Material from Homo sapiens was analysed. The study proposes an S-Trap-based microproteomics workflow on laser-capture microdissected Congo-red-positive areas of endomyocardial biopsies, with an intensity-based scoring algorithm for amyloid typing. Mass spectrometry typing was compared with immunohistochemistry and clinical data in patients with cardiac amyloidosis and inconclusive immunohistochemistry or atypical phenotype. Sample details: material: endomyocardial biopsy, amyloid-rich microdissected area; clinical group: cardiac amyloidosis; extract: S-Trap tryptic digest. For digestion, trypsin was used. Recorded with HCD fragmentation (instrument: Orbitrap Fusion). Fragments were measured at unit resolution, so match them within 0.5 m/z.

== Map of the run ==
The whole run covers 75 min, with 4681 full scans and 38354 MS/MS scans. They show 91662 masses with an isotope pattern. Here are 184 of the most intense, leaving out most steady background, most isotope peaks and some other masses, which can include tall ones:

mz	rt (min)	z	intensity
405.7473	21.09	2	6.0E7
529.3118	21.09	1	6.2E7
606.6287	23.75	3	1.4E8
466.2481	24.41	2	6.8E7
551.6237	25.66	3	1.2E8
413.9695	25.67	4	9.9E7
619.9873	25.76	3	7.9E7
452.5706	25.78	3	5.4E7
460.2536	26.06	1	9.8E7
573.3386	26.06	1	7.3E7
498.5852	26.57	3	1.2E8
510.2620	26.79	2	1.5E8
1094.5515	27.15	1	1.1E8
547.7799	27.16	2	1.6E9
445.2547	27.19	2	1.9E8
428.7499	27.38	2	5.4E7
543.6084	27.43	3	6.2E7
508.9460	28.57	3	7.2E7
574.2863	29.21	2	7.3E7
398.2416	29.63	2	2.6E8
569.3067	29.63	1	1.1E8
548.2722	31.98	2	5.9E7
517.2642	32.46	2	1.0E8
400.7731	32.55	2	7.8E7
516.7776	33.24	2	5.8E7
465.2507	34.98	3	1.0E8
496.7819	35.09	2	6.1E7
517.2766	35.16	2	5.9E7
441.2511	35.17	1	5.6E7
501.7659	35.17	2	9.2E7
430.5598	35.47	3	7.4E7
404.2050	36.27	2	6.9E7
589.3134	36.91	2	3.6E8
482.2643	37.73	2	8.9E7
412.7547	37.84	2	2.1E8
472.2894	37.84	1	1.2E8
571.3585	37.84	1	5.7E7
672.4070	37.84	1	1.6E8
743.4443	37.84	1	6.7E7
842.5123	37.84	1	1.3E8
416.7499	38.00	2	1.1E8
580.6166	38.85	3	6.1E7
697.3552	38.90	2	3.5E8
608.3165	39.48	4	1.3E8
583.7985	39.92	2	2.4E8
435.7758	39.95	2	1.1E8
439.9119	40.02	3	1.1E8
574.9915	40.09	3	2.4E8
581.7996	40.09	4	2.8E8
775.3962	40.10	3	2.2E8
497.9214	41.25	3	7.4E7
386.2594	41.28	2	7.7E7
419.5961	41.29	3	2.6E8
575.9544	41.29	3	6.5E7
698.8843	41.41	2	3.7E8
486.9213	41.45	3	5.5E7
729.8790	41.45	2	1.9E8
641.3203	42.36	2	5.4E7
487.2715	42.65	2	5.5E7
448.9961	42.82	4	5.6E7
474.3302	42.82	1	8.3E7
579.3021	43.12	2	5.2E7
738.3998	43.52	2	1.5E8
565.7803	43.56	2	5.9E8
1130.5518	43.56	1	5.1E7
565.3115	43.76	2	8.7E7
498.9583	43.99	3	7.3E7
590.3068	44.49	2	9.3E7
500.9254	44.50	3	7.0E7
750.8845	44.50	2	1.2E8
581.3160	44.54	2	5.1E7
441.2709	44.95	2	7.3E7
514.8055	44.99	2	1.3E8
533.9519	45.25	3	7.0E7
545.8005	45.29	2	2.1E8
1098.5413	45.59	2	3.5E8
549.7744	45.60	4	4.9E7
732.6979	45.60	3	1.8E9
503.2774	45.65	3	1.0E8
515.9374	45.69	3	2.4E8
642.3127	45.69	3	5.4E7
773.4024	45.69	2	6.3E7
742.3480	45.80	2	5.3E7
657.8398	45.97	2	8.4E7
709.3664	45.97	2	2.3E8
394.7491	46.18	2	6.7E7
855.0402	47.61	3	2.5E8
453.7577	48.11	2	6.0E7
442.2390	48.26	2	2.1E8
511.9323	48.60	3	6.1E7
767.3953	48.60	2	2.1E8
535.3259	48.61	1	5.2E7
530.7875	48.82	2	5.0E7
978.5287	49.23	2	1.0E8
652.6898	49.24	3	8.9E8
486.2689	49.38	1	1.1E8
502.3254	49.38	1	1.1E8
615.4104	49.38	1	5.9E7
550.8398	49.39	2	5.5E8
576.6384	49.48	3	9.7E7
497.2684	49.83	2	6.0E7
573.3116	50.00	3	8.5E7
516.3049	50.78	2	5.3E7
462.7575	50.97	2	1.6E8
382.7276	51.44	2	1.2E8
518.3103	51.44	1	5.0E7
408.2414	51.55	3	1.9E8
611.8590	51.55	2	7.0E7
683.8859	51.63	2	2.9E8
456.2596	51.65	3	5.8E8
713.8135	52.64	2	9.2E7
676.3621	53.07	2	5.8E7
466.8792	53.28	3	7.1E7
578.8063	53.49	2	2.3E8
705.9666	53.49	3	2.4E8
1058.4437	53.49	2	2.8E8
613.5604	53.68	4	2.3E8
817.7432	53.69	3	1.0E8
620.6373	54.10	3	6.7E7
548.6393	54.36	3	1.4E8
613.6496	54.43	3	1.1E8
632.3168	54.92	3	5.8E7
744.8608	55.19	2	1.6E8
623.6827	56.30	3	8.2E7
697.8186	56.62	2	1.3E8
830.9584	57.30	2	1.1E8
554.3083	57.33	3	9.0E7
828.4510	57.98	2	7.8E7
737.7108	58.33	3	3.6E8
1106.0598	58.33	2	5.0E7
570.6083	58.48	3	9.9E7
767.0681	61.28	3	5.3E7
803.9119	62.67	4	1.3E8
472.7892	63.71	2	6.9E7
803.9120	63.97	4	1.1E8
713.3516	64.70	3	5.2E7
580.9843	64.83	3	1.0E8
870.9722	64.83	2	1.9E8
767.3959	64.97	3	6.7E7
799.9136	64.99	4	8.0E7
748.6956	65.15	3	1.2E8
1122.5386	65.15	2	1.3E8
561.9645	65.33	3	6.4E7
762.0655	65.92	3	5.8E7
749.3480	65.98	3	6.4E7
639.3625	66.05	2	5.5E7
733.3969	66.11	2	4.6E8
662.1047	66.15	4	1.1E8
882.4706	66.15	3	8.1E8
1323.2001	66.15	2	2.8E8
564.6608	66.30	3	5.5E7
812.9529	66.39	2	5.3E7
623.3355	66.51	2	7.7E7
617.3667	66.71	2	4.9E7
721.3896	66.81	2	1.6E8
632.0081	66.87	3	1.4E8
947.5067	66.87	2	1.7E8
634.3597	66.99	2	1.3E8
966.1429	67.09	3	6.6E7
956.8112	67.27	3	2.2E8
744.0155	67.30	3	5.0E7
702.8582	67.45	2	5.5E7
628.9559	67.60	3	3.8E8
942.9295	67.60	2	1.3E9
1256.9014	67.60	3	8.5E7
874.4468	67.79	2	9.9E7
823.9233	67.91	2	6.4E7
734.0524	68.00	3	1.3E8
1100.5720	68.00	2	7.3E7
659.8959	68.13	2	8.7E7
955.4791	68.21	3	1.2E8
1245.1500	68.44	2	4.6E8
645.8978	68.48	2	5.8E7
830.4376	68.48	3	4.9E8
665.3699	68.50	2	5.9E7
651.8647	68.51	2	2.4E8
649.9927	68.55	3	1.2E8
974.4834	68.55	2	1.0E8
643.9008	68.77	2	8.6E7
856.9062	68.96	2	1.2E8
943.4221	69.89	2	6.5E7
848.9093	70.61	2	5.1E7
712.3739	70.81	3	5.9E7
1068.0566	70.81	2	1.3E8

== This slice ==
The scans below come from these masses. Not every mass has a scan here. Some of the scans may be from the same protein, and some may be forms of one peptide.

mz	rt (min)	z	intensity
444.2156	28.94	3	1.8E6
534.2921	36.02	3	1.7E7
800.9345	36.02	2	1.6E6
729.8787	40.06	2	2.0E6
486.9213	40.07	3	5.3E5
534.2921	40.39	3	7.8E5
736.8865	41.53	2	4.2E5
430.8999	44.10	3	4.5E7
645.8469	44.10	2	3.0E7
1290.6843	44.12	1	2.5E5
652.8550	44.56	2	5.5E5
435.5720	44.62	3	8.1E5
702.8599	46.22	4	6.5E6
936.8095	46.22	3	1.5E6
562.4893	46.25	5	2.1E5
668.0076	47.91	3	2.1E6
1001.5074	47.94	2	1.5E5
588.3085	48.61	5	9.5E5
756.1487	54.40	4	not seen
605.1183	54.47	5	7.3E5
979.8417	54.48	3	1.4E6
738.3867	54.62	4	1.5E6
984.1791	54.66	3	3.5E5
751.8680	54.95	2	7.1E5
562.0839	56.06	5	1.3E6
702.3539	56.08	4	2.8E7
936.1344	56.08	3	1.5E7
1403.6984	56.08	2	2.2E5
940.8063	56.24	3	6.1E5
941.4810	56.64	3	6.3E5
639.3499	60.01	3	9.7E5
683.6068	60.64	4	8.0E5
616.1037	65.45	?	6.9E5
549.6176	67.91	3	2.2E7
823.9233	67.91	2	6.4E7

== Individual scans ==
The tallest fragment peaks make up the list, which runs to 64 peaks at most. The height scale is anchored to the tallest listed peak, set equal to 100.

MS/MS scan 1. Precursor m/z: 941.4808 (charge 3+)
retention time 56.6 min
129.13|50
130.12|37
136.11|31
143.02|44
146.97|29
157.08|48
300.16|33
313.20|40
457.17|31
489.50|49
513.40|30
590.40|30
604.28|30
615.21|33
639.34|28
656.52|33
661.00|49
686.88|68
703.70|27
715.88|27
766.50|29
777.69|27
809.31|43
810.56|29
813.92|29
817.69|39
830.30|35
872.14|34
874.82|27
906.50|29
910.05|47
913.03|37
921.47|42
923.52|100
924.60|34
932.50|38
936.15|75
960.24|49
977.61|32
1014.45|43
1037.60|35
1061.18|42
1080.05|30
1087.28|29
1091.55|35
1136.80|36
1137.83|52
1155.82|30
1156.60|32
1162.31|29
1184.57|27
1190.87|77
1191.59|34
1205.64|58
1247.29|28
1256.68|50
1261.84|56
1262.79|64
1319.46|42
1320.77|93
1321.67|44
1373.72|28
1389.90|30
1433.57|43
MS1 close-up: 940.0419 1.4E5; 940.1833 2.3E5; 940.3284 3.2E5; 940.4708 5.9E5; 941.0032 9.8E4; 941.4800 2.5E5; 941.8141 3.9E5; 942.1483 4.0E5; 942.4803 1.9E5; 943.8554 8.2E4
Candidates, best first:
- ALQEAHQQALDDLQAEEDK[Methyl]VNTLTK (45%)
- something else (55%)
Protein: Myosin-7 (MYH7, P12883), if the peptide is right
Fragment ions: y1-18 129.13; y1 146.97; a2 157.08; b3 313.20; b9^2+ 489.50; b5 513.40; b12^2+ 661.00; y14^2+ 809.31; y7 817.69; b8 906.50; y16^2+ 923.52; y8 932.50; b9 977.61; y19^2+ 1087.28; y20^2+ 1155.82; y21^2+ 1191.59; b11 1205.64; y11 1261.84; b12 1320.77; b12 13C 1321.67; y12 1389.90; b13 1433.57

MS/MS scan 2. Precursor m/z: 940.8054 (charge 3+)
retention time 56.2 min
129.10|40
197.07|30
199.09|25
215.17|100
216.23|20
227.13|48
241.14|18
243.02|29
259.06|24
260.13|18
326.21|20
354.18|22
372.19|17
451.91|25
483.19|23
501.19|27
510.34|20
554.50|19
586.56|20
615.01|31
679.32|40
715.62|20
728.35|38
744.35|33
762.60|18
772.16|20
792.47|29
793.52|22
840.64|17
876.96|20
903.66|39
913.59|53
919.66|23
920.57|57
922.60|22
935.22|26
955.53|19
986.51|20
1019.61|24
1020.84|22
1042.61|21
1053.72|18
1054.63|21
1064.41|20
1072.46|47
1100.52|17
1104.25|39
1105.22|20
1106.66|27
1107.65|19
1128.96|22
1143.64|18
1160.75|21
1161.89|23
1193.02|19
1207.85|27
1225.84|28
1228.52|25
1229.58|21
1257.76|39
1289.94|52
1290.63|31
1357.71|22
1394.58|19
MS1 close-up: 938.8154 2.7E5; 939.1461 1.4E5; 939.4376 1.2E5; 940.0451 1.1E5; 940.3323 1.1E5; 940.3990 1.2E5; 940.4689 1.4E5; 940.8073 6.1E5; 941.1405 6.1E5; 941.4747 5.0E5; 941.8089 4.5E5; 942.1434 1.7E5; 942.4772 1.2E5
Candidates, best first:
- ELEEISERLEEAGGATSVQIEM[Oxidation]NK[Methyl]K (75%)
- ELEEISERLEEAGGATSVQIE[Methyl]M[Oxidation]NKK (10%)
- something else (15%)
Same sequence; the site is what is uncertain.
Protein: Myosin-7 (MYH7, P12883) (or a close relative)
Fragment ions for the leading candidate: y1-18 129.10; a2 215.17; b2 243.02; b3-18 354.18; b3 372.19; b4 501.19; y8^2+ 510.34; b10^2+ 615.01; y5 679.32; b14^2+ 772.16; y6 792.47; y7 920.57; p-18^3+ 935.22; b8 986.51; y8 1019.61; y20^2+ 1104.25; y9 1106.66; y9 13C 1107.65; y21^2+ 1160.75; y10 1207.85; b10 1228.52; b10 13C 1229.58; b23-18^2+ 1257.76; y23^2+ 1289.94; b11 1357.71

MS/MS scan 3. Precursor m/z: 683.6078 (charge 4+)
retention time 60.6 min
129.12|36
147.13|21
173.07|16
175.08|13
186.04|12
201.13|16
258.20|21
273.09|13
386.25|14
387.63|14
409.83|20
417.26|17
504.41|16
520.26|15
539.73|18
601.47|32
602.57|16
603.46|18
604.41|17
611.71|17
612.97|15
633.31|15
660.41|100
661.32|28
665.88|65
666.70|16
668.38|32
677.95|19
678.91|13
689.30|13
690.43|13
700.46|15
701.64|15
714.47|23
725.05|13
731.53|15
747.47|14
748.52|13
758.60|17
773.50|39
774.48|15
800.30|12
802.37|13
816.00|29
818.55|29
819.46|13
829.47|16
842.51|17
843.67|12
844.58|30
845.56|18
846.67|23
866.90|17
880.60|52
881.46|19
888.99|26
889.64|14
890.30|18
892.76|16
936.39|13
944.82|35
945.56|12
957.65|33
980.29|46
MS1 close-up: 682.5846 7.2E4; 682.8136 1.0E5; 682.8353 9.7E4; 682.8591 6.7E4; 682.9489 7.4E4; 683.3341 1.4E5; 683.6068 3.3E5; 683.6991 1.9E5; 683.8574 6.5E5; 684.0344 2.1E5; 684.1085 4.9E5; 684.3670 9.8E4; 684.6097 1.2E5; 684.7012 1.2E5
Candidates, best first:
- KDFELNALN[Deamidated]ARIEDEQALGSQLQK (55%)
- KDFELN[Deamidated]ALNARIEDEQALGSQLQK (35%)
Same sequence; the site is what is uncertain.
Protein: Myosin-7 (MYH7, P12883)
Fragment ions for the leading candidate: y1-18 129.12; y1 147.13; y2-17 258.20; b7^2+ 409.83; b4 520.26; y16^3+ 601.47; y5 603.46; b5 633.31; y6 660.41; y6 13C 661.32; b6 747.47; b13^2+ 758.60; y7 773.50; y7 13C 774.48; b14^2+ 816.00; b7 818.55; b7 13C 819.46; y8 844.58; y8 13C 845.56; b15^2+ 880.60; b16^2+ 944.82; y17^2+ 957.65; b17^2+ 980.29

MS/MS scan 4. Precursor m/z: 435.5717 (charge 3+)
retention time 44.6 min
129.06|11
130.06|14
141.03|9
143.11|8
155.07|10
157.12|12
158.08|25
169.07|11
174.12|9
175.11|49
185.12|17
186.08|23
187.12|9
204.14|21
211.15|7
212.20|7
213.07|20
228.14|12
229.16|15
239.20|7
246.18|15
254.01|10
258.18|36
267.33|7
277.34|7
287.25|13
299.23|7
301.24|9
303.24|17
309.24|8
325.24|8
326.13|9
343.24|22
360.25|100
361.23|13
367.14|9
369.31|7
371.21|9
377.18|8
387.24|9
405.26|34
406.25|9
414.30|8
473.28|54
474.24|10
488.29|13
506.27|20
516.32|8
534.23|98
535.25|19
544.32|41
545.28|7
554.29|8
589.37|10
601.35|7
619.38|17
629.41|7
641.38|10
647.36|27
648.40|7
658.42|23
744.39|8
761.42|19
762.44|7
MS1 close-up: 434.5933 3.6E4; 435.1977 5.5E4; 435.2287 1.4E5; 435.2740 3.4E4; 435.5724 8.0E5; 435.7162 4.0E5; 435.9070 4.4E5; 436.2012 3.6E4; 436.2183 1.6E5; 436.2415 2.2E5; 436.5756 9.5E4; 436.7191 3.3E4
Candidates, best first: none found

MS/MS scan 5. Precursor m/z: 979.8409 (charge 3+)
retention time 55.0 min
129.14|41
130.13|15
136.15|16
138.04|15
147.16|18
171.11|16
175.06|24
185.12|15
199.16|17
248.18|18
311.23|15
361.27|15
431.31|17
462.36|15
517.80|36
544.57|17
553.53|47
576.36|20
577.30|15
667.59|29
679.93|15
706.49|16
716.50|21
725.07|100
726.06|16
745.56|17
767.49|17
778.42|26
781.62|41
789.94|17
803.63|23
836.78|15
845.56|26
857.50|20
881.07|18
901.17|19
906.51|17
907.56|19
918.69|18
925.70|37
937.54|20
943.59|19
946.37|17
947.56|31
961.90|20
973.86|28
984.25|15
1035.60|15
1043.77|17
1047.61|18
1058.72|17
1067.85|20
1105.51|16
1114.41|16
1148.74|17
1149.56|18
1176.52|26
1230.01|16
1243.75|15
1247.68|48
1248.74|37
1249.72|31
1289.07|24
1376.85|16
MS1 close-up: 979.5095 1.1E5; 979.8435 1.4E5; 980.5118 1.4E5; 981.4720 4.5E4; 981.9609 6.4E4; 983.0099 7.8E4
Candidates, best first:
- KALQEAHQQALDDLQAEEDKVNTLTK at M+1 (90%)
Protein: Myosin-7 (MYH7, P12883)
Fragment ions: y1-18 129.14; y1 147.16; y2 248.18; y3 361.27; y4 462.36; b9^2+ 517.80; b10^2+ 553.53; y5 576.36; b12^2+ 667.59; b13^2+ 725.07; b7 778.42; b14^2+ 781.62; y21^3+ 789.94; y7 803.63; b15^2+ 845.56; b16^2+ 881.07; b8 906.51; y8 918.69; p-18^3+ 973.86; y9 1047.61; b19-18^2+ 1058.72; b19^2+ 1067.85; b10 1105.51; y20^2+ 1148.74; y10 1176.52; y11 1247.68

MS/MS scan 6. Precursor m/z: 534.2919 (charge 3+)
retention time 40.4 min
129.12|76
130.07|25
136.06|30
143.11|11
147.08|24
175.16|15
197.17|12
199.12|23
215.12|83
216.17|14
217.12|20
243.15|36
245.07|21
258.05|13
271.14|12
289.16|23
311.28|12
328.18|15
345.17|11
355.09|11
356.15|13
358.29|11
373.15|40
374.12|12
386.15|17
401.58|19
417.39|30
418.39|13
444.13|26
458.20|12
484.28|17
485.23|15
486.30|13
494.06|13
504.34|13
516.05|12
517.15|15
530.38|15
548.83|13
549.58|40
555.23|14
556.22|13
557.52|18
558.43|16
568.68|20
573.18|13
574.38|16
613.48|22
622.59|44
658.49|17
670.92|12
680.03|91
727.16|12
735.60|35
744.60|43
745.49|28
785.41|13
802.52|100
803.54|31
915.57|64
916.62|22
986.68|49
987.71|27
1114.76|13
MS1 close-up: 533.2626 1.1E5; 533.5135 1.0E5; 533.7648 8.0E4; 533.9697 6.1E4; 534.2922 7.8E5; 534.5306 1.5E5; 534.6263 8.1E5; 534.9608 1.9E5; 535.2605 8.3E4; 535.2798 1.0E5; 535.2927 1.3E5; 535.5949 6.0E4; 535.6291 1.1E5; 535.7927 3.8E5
Candidates, best first:
- IEDEQALGSQLQK[Methyl]K (90%)
Protein: Myosin-7 (MYH7, P12883)
Fragment ions: y1-18 129.12; y1 147.08; a2 215.12; b2 243.15; y2 289.16; b3 358.29; y3 417.39; y8^2+ 458.20; y9^2+ 494.06; y4 530.38; y11-18^2+ 613.48; y11^2+ 622.59; y5 658.49; y12^2+ 680.03; y13-18^2+ 735.60; y13^2+ 744.60; y6 745.49; y7 802.52; y7 13C 803.54; y8 915.57; y8 13C 916.62; y9 986.68; y9 13C 987.71; y10 1114.76

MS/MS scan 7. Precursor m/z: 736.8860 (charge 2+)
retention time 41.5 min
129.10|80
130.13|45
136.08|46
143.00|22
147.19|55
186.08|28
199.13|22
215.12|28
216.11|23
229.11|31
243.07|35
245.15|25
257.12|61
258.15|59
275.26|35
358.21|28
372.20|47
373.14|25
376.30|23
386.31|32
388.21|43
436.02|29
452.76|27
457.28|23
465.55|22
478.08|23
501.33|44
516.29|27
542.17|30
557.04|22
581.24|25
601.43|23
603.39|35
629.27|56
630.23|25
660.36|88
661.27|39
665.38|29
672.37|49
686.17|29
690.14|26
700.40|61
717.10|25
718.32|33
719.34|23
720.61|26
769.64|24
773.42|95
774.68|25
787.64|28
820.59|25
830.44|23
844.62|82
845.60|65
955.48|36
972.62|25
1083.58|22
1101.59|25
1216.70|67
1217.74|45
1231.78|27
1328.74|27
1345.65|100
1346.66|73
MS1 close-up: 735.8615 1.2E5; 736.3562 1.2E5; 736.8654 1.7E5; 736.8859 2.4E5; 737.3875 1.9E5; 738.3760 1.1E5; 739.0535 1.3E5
Candidates, best first:
- IED[Methyl]EQALGSQLQK (80%)
- something else (20%)
Protein: Myosin-7 (MYH7, P12883), if the peptide is right
Fragment ions: y1-18 129.10; y1 147.19; a2 215.12; b2 243.07; y2-18 257.12; y2 275.26; b3 372.20; y3 388.21; b4 501.33; y4 516.29; a5 601.43; y5 603.39; b5 629.27; b5 13C 630.23; y6 660.36; y6 13C 661.27; b6 700.40; y7 773.42; y8 844.62; y9 972.62; y10-18 1083.58; y10 1101.59

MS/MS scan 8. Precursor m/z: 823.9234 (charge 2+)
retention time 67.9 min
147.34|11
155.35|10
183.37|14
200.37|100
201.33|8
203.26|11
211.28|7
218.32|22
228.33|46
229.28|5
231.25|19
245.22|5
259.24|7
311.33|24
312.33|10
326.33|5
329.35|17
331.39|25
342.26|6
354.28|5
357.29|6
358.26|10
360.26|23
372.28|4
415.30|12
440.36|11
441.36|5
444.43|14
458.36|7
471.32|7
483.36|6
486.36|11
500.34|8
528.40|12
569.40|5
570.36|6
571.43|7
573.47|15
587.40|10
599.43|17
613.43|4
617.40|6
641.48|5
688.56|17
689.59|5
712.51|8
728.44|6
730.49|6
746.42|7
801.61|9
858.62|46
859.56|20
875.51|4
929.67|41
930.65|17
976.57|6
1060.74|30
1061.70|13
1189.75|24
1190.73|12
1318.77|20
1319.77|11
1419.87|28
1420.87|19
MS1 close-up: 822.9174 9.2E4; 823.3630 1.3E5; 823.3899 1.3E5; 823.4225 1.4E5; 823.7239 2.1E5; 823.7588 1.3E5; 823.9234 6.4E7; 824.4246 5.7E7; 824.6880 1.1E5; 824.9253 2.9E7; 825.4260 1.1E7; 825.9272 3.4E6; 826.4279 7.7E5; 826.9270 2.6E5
Candidates, best first:
- NLTEEMAGLDEIIAK (99%)
Protein: Myosin-7 (MYH7, P12883) (or a close relative)
Fragment ions: y1 147.34; a2 200.37; b2-17 211.28; y2 218.32; b2 228.33; b3-18 311.33; b3 329.35; y3 331.39; b4-18 440.36; y4 444.43; b4 458.36; b5-18 569.40; b5-17 570.36; y5 573.47; b5 587.40; y6 688.56; y6 13C 689.59; y7 801.61; y8 858.62; y8 13C 859.56; y9 929.67; y9 13C 930.65; y10 1060.74; y10 13C 1061.70; y11 1189.75; y11 13C 1190.73; y12 1318.77; y12 13C 1319.77; y13 1419.87; y13 13C 1420.87

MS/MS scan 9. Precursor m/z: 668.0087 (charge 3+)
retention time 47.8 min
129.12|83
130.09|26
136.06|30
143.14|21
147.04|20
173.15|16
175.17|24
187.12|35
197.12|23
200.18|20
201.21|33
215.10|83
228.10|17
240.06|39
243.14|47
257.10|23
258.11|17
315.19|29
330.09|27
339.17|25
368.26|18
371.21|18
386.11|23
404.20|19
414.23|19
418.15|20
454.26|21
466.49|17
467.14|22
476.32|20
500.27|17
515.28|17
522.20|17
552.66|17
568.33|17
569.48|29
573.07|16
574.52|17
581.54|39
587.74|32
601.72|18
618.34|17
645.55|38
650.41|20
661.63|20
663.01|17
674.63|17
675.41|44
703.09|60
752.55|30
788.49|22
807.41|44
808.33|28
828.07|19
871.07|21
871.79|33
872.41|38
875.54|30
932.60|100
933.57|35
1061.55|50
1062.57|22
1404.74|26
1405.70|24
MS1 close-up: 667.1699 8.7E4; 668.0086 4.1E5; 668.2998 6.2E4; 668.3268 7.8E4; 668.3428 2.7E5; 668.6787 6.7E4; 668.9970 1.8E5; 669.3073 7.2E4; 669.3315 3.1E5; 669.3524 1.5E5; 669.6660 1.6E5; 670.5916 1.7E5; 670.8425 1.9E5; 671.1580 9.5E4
Candidates, best first:
- LEQQVDDLEGSLE[Methyl]QEKK (60%)
- LEQQVDDLEGSLEQEK[Methyl]K (20%)
- LEQQVDDLEGSLEQE[Methyl]KK (5%)
Same sequence; the site is what is uncertain.
Protein: Myosin-7 (MYH7, P12883) (or a close relative)
Fragment ions for the leading candidate: y1-18 129.12; y1 147.04; a2 215.10; b2 243.14; b3 371.21; y3 404.20; y8^2+ 467.14; y4-17 515.28; y10^2+ or y15^3+ 587.74; y11^2+ 645.55; y5 675.41; y12^2+ 703.09; y13^2+ 752.55; y6 788.49; y7 875.54; y8 932.60; y8 13C 933.57; y9 1061.55; y9 13C 1062.57; y12 1404.74; y12 13C 1405.70

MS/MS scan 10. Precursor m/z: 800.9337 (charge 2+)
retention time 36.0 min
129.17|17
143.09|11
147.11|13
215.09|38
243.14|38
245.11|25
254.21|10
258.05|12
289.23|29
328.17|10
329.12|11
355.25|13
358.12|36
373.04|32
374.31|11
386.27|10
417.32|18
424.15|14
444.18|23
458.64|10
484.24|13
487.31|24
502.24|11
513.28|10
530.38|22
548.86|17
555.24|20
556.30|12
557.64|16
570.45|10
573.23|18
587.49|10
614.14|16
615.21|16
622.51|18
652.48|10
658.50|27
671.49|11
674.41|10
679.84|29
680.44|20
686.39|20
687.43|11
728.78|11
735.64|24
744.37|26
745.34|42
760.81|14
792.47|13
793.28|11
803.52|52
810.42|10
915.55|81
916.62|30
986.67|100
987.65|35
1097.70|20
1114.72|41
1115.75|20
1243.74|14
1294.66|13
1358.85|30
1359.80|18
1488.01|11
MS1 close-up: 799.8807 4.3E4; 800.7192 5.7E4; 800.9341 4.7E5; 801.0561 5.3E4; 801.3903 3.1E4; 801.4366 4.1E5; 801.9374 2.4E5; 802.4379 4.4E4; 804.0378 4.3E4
The same neutral mass as scan 6, at another charge, but 4 min earlier. The peaks in common include scan 6's y5, y6, y8, y9, y10, y11^2+, y12^2+ and y13^2+.
Candidates, best first:
- IEDEQALGSQLQK[Methyl]K (90%)
Protein: Myosin-7 (MYH7, P12883)
Fragment ions: y1-18 129.17; y1 147.11; a2 215.09; b2 243.14; y2 289.23; b3 358.12; y3 417.32; b4 487.31; y4-17 513.28; y4 530.38; y11^2+ 622.51; y5 658.50; y12^2+ 679.84; b6 686.39; b6 13C 687.43; y13^2+ 744.37; y6 745.34; y8 915.55; y8 13C 916.62; y9 986.67; y9 13C 987.65; y10-17 1097.70; y10 1114.72; y10 13C 1115.75; y11 1243.74; b12-18 1294.66; y12 1358.85; y12 13C 1359.80

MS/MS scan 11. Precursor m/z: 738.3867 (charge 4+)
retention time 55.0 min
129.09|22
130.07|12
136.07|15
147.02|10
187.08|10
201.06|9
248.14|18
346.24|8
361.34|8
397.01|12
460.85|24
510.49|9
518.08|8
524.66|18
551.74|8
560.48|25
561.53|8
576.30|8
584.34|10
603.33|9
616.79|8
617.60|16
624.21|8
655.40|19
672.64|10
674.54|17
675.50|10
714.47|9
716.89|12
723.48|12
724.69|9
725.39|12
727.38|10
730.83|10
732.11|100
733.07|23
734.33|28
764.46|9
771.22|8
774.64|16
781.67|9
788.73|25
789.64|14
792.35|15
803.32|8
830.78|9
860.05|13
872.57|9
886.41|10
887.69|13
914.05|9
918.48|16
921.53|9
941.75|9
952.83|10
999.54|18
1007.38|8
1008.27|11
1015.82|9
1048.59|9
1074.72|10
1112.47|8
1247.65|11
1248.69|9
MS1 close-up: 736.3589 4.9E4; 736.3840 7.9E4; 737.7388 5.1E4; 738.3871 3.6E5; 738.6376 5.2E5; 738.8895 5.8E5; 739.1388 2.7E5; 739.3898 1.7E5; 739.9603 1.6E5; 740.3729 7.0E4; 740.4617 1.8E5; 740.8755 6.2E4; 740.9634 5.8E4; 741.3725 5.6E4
Candidates, best first:
- K[Methyl]ALQEAHQQALDDLQAEEDKVNTLTK (45%)
- KALQE[Methyl]AHQQALDDLQAEEDKVNTLTK (25%)
- something else (30%)
Same sequence; the site is what is uncertain.
Protein: Myosin-7 (MYH7, P12883), if the peptide is right
Fragment ions for the leading candidate: y1-18 129.09; y1 147.02; y2 248.14; y3 361.34; b7^2+ 397.01; b8^2+ 460.85; b9^2+ or y9^2+ 524.66; b10^2+ 560.48; y5 576.30; b5 584.34; b11^2+ 616.79; b6 655.40; b12^2+ 674.54; b19^3+ 716.89; b13^2+ 732.11; a7 764.46; b14^2+ 788.73; b7 792.35; y7 803.32; y15^2+ 860.05; y8 918.48; b17^2+ 952.83; b9 1048.59; b19^2+ 1074.72; y11 1247.65

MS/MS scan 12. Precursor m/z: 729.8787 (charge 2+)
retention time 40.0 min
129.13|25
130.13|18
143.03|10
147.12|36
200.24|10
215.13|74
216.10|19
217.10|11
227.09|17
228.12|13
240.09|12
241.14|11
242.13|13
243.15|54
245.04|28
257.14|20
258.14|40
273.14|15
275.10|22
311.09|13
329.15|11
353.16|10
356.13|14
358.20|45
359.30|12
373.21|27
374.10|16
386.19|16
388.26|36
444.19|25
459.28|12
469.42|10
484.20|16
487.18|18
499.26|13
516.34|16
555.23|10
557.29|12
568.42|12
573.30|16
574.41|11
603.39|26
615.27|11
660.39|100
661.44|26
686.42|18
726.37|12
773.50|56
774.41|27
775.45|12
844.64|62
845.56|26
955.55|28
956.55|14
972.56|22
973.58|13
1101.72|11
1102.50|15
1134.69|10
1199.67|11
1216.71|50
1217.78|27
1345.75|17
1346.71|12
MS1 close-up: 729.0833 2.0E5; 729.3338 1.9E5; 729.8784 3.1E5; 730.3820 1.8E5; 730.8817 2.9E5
Against scan 10, this peptide measures about 142.11 Da lighter. Recurring here: scan 10's b2, b3, b4, b6 and y1. Shifted by that mass: that scan's y3 to 275.10 (y2 here), y4 to 388.26 (y3 here), y5 to 516.34 (y4 here), y6 to 603.39 (y5 here), y8 to 773.50 (y7 here).
Candidates, best first:
- IEDEQALGSQLQK (99%)
Protein: Myosin-7 (MYH7, P12883)
Fragment ions: y1-18 129.13; y1 147.12; a2 215.13; b2 243.15; y2-18 257.14; y2-17 258.14; y2 275.10; b3 358.20; b3 13C 359.30; y3 388.26; a4 459.28; b4 487.18; y4-17 499.26; y4 516.34; y5 603.39; b5 615.27; y6 660.39; y6 13C 661.44; b6 686.42; y7 773.50; y7 13C 774.41; y8 844.64; y8 13C 845.56; y9-17 955.55; y9-17 13C 956.55; y9 972.56; y9 13C 973.58; y10 1101.72; y11 1216.71; y11 13C 1217.78; y12 1345.75; y12 13C 1346.71

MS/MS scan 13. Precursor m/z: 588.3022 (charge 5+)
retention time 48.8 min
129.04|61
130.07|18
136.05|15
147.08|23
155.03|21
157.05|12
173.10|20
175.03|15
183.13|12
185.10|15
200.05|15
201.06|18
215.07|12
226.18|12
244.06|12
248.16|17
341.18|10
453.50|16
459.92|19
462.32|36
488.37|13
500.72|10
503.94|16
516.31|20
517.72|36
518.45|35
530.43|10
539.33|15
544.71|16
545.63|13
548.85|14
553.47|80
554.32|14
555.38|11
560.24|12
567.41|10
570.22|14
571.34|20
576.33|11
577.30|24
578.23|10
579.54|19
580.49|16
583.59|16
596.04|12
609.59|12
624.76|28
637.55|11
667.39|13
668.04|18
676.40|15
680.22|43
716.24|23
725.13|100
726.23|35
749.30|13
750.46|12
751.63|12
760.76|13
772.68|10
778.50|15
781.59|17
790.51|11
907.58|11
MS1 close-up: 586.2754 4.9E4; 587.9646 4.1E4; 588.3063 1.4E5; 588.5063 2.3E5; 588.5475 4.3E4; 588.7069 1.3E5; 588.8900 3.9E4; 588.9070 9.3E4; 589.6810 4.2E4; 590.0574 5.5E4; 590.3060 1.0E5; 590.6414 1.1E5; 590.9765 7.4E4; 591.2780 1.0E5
Candidates, best first:
- KALQEAHQQALDDLQAEEDKVN[Deamidated]TLTK (95%)
Protein: Myosin-7 (MYH7, P12883)
Fragment ions: y1-18 129.04; y1 147.08; b2-17 183.13; b2 200.05; y2 248.16; y4 462.32; b9^2+ 517.72; b10^2+ 553.47; y5-17 560.24; b5 570.22; y5 577.30; y5 13C 578.23; b12^2+ 667.39; y6 676.40; b13^2+ 725.13; b7 778.50; b14^2+ 781.59

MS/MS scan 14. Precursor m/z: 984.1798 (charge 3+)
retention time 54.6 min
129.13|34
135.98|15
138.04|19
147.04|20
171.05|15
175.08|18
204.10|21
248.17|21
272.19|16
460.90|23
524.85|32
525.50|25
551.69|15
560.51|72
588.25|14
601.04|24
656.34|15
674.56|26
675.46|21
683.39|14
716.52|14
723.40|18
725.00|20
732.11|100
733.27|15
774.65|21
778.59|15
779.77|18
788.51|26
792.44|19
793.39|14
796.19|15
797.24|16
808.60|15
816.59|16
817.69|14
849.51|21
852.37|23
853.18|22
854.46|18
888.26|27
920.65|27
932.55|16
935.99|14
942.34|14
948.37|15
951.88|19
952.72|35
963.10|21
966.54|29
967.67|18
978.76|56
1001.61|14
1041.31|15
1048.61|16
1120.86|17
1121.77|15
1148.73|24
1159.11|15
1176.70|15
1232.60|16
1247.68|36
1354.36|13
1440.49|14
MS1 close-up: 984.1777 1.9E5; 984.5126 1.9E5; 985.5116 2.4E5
Candidates, best first:
- KALQE[Methyl]AHQQALDDLQAEEDKVNTLTK (35%)
- K[Methyl]ALQEAHQQALDDLQAEEDKVNTLTK (30%)
- something else (35%)
Same sequence; the site is what is uncertain.
Protein: Myosin-7 (MYH7, P12883), if the peptide is right
Fragment ions for the leading candidate: y1-18 129.13; y1 147.04; y2 248.17; b8^2+ 460.90; b9^2+ 524.85; b10^2+ 560.51; b12^2+ 674.56; y6 675.46; b13^2+ 732.11; b14^2+ 788.51; b7 792.44; b15^2+ 852.37; b16^2+ 888.26; b8 920.65; b17^2+ 952.72; b9 1048.61; y20^2+ 1148.73; y10 1176.70; b11 1232.60; y11 1247.68

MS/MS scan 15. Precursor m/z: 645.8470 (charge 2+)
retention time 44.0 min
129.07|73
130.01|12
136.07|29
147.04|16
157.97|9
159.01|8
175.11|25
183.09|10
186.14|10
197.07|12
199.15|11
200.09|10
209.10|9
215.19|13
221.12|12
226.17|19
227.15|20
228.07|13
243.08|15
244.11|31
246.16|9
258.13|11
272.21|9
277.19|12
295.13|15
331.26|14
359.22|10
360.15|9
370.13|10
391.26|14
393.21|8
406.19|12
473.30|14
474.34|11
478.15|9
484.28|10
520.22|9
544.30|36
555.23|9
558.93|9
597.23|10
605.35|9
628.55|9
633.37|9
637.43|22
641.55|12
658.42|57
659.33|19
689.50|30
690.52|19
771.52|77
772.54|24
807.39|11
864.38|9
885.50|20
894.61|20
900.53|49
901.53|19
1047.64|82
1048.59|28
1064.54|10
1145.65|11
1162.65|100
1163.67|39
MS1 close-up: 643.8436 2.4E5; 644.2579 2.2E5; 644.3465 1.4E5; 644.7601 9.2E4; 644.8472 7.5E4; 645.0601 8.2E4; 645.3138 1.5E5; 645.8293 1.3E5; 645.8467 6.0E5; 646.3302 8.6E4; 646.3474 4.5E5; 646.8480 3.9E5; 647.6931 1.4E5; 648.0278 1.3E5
Candidates, best first:
- KDFELNALNAR (99%)
Protein: Myosin-7 (MYH7, P12883)
Fragment ions: y1 175.11; b2-18 226.17; b2-17 227.15; b2 244.11; y2 246.16; b3 391.26; y4 473.30; b4 520.22; y5 544.30; a5 605.35; b5 633.37; y6 658.42; y6 13C 659.33; y7 771.52; y7 13C 772.54; y8 900.53; y8 13C 901.53; y9 1047.64; y9 13C 1048.59; y10-17 1145.65; y10 1162.65; y10 13C 1163.67

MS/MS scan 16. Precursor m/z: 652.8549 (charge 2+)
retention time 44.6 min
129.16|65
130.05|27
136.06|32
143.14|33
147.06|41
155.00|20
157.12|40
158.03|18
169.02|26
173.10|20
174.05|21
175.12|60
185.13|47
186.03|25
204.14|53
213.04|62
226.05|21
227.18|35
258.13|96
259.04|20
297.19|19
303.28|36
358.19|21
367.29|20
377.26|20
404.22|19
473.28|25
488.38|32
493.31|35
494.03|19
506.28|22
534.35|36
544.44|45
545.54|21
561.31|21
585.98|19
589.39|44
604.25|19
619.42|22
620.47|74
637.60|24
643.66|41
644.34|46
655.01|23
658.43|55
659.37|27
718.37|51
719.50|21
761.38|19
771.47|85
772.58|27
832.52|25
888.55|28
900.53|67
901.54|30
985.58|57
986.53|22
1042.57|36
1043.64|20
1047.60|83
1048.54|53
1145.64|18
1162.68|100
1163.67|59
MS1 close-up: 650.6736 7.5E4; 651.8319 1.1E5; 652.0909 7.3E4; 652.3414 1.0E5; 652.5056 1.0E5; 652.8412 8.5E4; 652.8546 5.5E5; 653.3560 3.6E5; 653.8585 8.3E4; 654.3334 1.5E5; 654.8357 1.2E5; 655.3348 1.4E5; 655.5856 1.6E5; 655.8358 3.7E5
Relative to scan 15, this peptide measures about 14.02 Da heavier. Shared peaks include that scan's y1, y4, y5, y6, y7, y8, y9 and y10. Moved by the same mass: that scan's b2 to 258.13, b4 to 534.35.
Candidates, best first:
- K[Methyl]DFELNALNAR (85%)
- something else (15%)
Protein: Myosin-7 (MYH7, P12883)
Fragment ions: y1-18 157.12; y1 175.12; b2 258.13; a3 377.26; y4 473.28; a4 506.28; b4 534.35; y5 544.44; y5 13C 545.54; a5 619.42; p-18^2+ 643.66; y6 658.43; y6 13C 659.37; b6 761.38; y7 771.47; y7 13C 772.58; b7 832.52; y8 900.53; y8 13C 901.54; y9 1047.60; y9 13C 1048.54; y10-17 1145.64; y10 1162.68; y10 13C 1163.67

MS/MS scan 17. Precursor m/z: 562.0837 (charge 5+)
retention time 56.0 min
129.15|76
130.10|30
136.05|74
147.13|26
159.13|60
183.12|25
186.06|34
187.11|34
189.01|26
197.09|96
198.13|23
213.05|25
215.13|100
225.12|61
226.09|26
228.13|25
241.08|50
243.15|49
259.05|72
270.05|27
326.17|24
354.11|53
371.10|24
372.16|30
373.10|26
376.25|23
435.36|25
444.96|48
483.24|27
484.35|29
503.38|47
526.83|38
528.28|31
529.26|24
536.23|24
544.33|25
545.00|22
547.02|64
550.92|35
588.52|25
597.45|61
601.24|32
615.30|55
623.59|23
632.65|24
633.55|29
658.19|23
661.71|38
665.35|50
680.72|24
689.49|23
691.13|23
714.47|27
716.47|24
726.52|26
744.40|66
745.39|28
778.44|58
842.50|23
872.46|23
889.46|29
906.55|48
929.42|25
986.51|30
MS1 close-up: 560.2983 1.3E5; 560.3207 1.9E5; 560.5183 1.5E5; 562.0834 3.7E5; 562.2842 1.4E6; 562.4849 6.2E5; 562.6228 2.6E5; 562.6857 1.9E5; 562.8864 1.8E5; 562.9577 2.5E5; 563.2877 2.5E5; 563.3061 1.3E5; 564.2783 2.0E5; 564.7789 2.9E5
Candidates, best first:
- ELEEISERLEEAGGATSVQIEM[Oxidation]NKK (99%)
Protein: Myosin-7 (MYH7, P12883) (or a close relative)
Fragment ions: y1-18 129.15; y1 147.13; a2 215.13; b2-18 225.12; b2 243.15; b3 372.16; b4-18 483.24; y8^2+ 503.38; y4 536.23; y9^2+ 547.02; y10^2+ 597.45; y12^2+ 661.71; y5 665.35; y6 778.44; y7-17 889.46; y7 906.55; b8 986.51

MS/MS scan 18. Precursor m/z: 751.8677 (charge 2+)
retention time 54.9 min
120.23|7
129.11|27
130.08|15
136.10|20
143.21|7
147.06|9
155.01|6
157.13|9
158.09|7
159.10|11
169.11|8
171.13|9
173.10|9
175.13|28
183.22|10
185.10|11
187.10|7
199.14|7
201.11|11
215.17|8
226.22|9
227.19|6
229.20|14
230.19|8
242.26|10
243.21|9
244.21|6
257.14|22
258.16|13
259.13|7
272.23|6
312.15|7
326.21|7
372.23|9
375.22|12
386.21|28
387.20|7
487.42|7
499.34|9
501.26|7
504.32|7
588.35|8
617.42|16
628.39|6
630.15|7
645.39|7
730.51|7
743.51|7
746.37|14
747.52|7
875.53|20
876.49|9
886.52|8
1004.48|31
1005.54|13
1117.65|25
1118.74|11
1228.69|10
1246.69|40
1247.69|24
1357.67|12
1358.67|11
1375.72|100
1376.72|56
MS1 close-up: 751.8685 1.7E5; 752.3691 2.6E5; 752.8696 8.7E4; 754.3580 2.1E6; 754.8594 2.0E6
Candidates, best first:
- IE[Methyl]ELEEEIEAER (40%)
- IE[Methyl]ELEEELEAER (40%)
- something else (20%)
The sequence fits with Ile and with Leu.
Protein: Myosin-7 (MYH7, P12883) (or a close relative)
Fragment ions for the leading candidate: y1-18 157.13; y1 175.13; a2 229.20; b2 257.14; y3 375.22; b3 386.21; b3 13C 387.20; b4 499.34; y4 504.32; y5 617.42; b5 628.39; y6 746.37; y6 13C 747.52; y7 875.53; y7 13C 876.49; b7 886.52; y8 1004.48; y8 13C 1005.54; y9 1117.65; y9 13C 1118.74; y10 1246.69; y10 13C 1247.69

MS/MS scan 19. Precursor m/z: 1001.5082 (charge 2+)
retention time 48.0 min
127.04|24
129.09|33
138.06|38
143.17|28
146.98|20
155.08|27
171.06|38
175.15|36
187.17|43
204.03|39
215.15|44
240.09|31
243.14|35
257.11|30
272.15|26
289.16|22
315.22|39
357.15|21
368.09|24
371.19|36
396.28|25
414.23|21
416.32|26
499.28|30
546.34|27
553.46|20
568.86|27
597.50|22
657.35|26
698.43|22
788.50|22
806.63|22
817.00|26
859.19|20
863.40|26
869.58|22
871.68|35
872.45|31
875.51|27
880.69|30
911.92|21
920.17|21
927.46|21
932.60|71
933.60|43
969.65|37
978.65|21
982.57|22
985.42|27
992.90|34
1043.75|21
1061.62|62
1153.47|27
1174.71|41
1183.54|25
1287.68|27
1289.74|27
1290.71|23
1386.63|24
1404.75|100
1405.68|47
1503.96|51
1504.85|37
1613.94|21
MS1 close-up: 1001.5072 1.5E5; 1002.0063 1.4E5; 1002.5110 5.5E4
Candidates, best first:
- LEQQVDDLEGSLEQEK[Methyl]K (85%)
- something else (15%)
Protein: Myosin-7 (MYH7, P12883) (or a close relative)
Fragment ions: y1-18 129.09; a2 215.15; b2 243.14; y2 289.16; b3 371.19; b4 499.28; y4 546.34; y5-18 657.35; y6 788.50; y7 875.51; y15^2+ 880.69; y8 932.60; y8 13C 933.60; p-18^2+ 992.90; y9 1061.62; y10 1174.71; y11 1289.74; y11 13C 1290.71; y12 1404.75; y12 13C 1405.68; y13 1503.96; y13 13C 1504.85; y14-18 1613.94

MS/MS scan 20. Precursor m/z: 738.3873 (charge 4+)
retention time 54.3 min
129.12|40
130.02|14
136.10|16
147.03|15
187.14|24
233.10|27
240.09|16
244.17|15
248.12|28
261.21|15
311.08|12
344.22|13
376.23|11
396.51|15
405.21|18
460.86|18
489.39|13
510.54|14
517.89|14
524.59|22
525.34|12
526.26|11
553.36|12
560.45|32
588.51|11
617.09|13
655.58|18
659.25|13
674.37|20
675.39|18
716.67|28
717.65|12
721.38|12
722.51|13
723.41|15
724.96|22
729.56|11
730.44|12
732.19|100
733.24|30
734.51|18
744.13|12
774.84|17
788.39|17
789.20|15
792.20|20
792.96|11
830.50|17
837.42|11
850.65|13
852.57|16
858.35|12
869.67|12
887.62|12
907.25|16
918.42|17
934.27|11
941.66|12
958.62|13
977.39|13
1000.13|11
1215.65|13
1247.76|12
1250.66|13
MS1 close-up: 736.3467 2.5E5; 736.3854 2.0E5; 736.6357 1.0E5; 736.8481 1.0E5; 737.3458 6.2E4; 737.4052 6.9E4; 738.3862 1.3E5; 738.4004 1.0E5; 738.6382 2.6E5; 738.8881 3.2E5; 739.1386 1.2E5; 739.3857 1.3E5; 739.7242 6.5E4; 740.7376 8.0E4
Candidates, best first:
- KALQE[Methyl]AHQQALDDLQAEEDKVNTLTK (40%)
- K[Methyl]ALQEAHQQALDDLQAEEDKVNTLTK (30%)
- KALQEAHQQALD[Methyl]DLQAEEDKVNTLTK (10%)
- something else (20%)
Same sequence; the site is what is uncertain.
Protein: Myosin-7 (MYH7, P12883), if the peptide is right
Fragment ions for the leading candidate: y1-18 129.12; y1 147.03; y2 248.12; y3-17 344.22; b8^2+ 460.86; b10^2+ 560.45; b11^2+ 617.09; b12^2+ 674.37; b13^2+ 732.19; b14^2+ 788.39; b15^2+ 852.57; y8 918.42; y25^3+ 941.66; b11-17 1215.65; y11 1247.76

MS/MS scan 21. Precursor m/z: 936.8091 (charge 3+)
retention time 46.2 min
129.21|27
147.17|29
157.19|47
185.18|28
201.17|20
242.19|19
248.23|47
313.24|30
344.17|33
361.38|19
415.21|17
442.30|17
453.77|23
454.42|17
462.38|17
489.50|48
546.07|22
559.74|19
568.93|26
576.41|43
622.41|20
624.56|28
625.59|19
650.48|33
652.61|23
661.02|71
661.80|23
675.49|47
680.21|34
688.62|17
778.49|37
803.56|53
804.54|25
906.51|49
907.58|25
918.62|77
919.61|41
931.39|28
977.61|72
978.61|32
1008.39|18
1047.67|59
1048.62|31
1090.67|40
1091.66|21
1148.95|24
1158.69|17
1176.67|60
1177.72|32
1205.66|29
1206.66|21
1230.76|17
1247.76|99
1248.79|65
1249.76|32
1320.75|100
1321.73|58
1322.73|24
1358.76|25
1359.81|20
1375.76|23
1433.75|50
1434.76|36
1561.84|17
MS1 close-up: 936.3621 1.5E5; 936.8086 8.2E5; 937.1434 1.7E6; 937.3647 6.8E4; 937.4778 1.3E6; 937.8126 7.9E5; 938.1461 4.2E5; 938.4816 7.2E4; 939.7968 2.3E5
Compared with scan 13, the neutral mass is about 129.07 Da lighter. The peaks in common include that scan's y1, y2 and y4. Shifted by that mass, divided by the ion's charge: scan 13's b13^2+ to 661.02 (b12^2+ here).
Candidates, best first:
- ALQEAHQQALDDLQAEEDKVNTLTK (99%)
Protein: Myosin-7 (MYH7, P12883)
Fragment ions: y1-18 129.21; y1 147.17; a2 157.19; b2 185.18; y2 248.23; b3 313.24; y3 361.38; b4 442.30; b8^2+ 453.77; y4 462.38; b9^2+ 489.50; b10^2+ 546.07; y5 576.41; a6 622.41; y11^2+ 624.56; b6 650.48; b12^2+ 661.02; y6 675.49; y12^2+ 688.62; b7 778.49; y7 803.56; y7 13C 804.54; b8 906.51; b8 13C 907.58; y8 918.62; y8 13C 919.61; b9 977.61; b9 13C 978.61; y9 1047.67; y9 13C 1048.62; b10 1090.67; b10 13C 1091.66; y20^2+ 1148.95; y10-18 1158.69; y10 1176.67; y10 13C 1177.72; b11 1205.66; b11 13C 1206.66; y11-17 1230.76; y11 1247.76; b12 1320.75; b12 13C 1321.73; y12-17 1358.76; y12-17 13C 1359.81; y12 1375.76; b13 1433.75; b13 13C 1434.76; b14 1561.84

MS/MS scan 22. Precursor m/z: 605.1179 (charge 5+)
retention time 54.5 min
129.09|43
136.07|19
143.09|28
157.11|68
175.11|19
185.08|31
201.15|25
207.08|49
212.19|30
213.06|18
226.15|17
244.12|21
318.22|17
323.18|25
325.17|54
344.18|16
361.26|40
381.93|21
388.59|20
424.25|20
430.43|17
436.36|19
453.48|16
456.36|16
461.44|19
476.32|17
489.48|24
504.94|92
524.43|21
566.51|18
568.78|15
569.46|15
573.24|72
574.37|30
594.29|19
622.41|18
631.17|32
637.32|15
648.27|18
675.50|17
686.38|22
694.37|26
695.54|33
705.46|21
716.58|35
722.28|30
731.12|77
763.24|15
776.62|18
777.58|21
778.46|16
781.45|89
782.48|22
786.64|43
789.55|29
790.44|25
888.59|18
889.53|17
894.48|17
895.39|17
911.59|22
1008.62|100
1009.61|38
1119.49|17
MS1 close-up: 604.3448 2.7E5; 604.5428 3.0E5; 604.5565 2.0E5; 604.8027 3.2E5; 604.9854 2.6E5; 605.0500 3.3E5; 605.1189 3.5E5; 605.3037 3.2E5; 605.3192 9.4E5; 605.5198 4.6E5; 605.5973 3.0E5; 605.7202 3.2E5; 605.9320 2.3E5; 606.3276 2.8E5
Compared with scan 21, the neutral mass is about 213.15 Da heavier. Recurring here: scan 21's b2 and b9^2+. Moved by the same mass, divided by the ion's charge: scan 21's y2 to 461.44 (y4 here), y4 to 675.50 (y6 here), y5 to 789.55 (y7 here), y6 to 888.59 (y8 here), y11^2+ to 731.12 (y13^2+ here).
Candidates, best first:
- ALQEAHQQALDDLQAEEDKVNTLTK[Methyl]AK (85%)
- something else (15%)
Protein: Myosin-7 (MYH7, P12883)
Fragment ions: y1-18 129.09; a2 157.11; b2 185.08; y2-17 201.15; b4-18 424.25; y4 461.44; b9^2+ 489.48; y10^2+ 566.51; y6 675.50; y12^2+ 695.54; y13^2+ 731.12; b14^2+ 781.45; y7 789.55; y8 888.59

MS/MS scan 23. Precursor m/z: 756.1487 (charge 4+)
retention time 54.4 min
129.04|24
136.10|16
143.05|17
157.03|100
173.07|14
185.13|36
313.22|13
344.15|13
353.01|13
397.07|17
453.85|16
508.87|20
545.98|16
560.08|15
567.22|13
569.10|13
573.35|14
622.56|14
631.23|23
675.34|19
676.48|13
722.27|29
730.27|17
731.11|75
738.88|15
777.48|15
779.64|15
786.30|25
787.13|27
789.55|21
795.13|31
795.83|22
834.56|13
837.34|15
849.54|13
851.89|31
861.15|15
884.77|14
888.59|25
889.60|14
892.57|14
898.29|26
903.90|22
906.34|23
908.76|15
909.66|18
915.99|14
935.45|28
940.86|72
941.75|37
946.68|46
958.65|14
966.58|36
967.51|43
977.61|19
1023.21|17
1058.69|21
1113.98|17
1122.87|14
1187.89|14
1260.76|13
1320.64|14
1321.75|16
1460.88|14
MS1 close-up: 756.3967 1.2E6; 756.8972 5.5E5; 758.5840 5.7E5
Candidates, best first: no reliable match

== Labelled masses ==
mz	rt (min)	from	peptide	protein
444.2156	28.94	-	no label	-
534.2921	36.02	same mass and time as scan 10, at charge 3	IEDEQALGSQLQK[Methyl]K	MYH7
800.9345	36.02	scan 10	IEDEQALGSQLQK[Methyl]K	MYH7
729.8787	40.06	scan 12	IEDEQALGSQLQK	MYH7
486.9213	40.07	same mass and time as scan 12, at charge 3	IEDEQALGSQLQK	MYH7
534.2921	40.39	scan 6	IEDEQALGSQLQK[Methyl]K	MYH7
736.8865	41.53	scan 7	IED[Methyl]EQALGSQLQK (uncertain)	MYH7, if the peptide is right
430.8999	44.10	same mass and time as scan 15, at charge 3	KDFELNALNAR	MYH7
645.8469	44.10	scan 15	KDFELNALNAR	MYH7
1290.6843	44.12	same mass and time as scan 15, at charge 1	KDFELNALNAR	MYH7
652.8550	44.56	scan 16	K[Methyl]DFELNALNAR	MYH7
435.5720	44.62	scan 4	no label	-
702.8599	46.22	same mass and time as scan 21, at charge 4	ALQEAHQQALDDLQAEEDKVNTLTK	MYH7
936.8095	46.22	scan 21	ALQEAHQQALDDLQAEEDKVNTLTK	MYH7
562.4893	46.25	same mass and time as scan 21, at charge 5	ALQEAHQQALDDLQAEEDKVNTLTK	MYH7
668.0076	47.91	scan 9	LEQQVDDLEGSLE[Methyl]QEKK (site uncertain)	MYH7 (or a close relative)
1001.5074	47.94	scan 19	LEQQVDDLEGSLEQEK[Methyl]K	MYH7 (or a close relative)
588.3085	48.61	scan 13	KALQEAHQQALDDLQAEEDKVN[Deamidated]TLTK	MYH7
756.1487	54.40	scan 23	no label	-
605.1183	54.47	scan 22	ALQEAHQQALDDLQAEEDKVNTLTK[Methyl]AK	MYH7
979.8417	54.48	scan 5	KALQEAHQQALDDLQAEEDKVNTLTK at M+1	MYH7
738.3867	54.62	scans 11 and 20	K[Methyl]ALQEAHQQALDDLQAEEDKVNTLTK (only a guess)	MYH7, if the peptide is right
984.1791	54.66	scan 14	KALQE[Methyl]AHQQALDDLQAEEDKVNTLTK (only a guess)	MYH7, if the peptide is right
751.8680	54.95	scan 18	IE[Methyl]ELEEEIEAER (I or L uncertain)	MYH7 (or a close relative)
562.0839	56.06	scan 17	ELEEISERLEEAGGATSVQIEM[Oxidation]NKK	MYH7 (or a close relative)
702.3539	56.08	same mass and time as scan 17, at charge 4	ELEEISERLEEAGGATSVQIEM[Oxidation]NKK	MYH7 (or a close relative)
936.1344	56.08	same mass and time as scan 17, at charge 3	ELEEISERLEEAGGATSVQIEM[Oxidation]NKK	MYH7 (or a close relative)
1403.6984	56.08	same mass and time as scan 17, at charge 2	ELEEISERLEEAGGATSVQIEM[Oxidation]NKK	MYH7 (or a close relative)
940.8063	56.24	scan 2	ELEEISERLEEAGGATSVQIEM[Oxidation]NK[Methyl]K (site uncertain)	MYH7 (or a close relative)
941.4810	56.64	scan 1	ALQEAHQQALDDLQAEEDK[Methyl]VNTLTK (only a guess)	MYH7, if the peptide is right
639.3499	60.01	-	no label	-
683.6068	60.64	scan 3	KDFELNALN[Deamidated]ARIEDEQALGSQLQK (site uncertain)	MYH7
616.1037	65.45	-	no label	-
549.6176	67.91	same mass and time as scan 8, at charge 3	NLTEEMAGLDEIIAK	MYH7 (or a close relative)
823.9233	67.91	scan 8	NLTEEMAGLDEIIAK	MYH7 (or a close relative)

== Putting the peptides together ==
- Scans 2, 3, 5, 6, 8, 9, 10, 12, 13, 15, 16, 17, 18, 19, 21 and 22: 11 peptides of Myosin-7 (MYH7, P12883). These scans cover residues 977-991, 997-1024, 1027-1043, 1083-1107, 1115-1126 and 1142-1166 of its 1935 residues. 4 of the peptides could also come from a close relative. Scans 1, 7, 11, 14 and 20 may belong here too.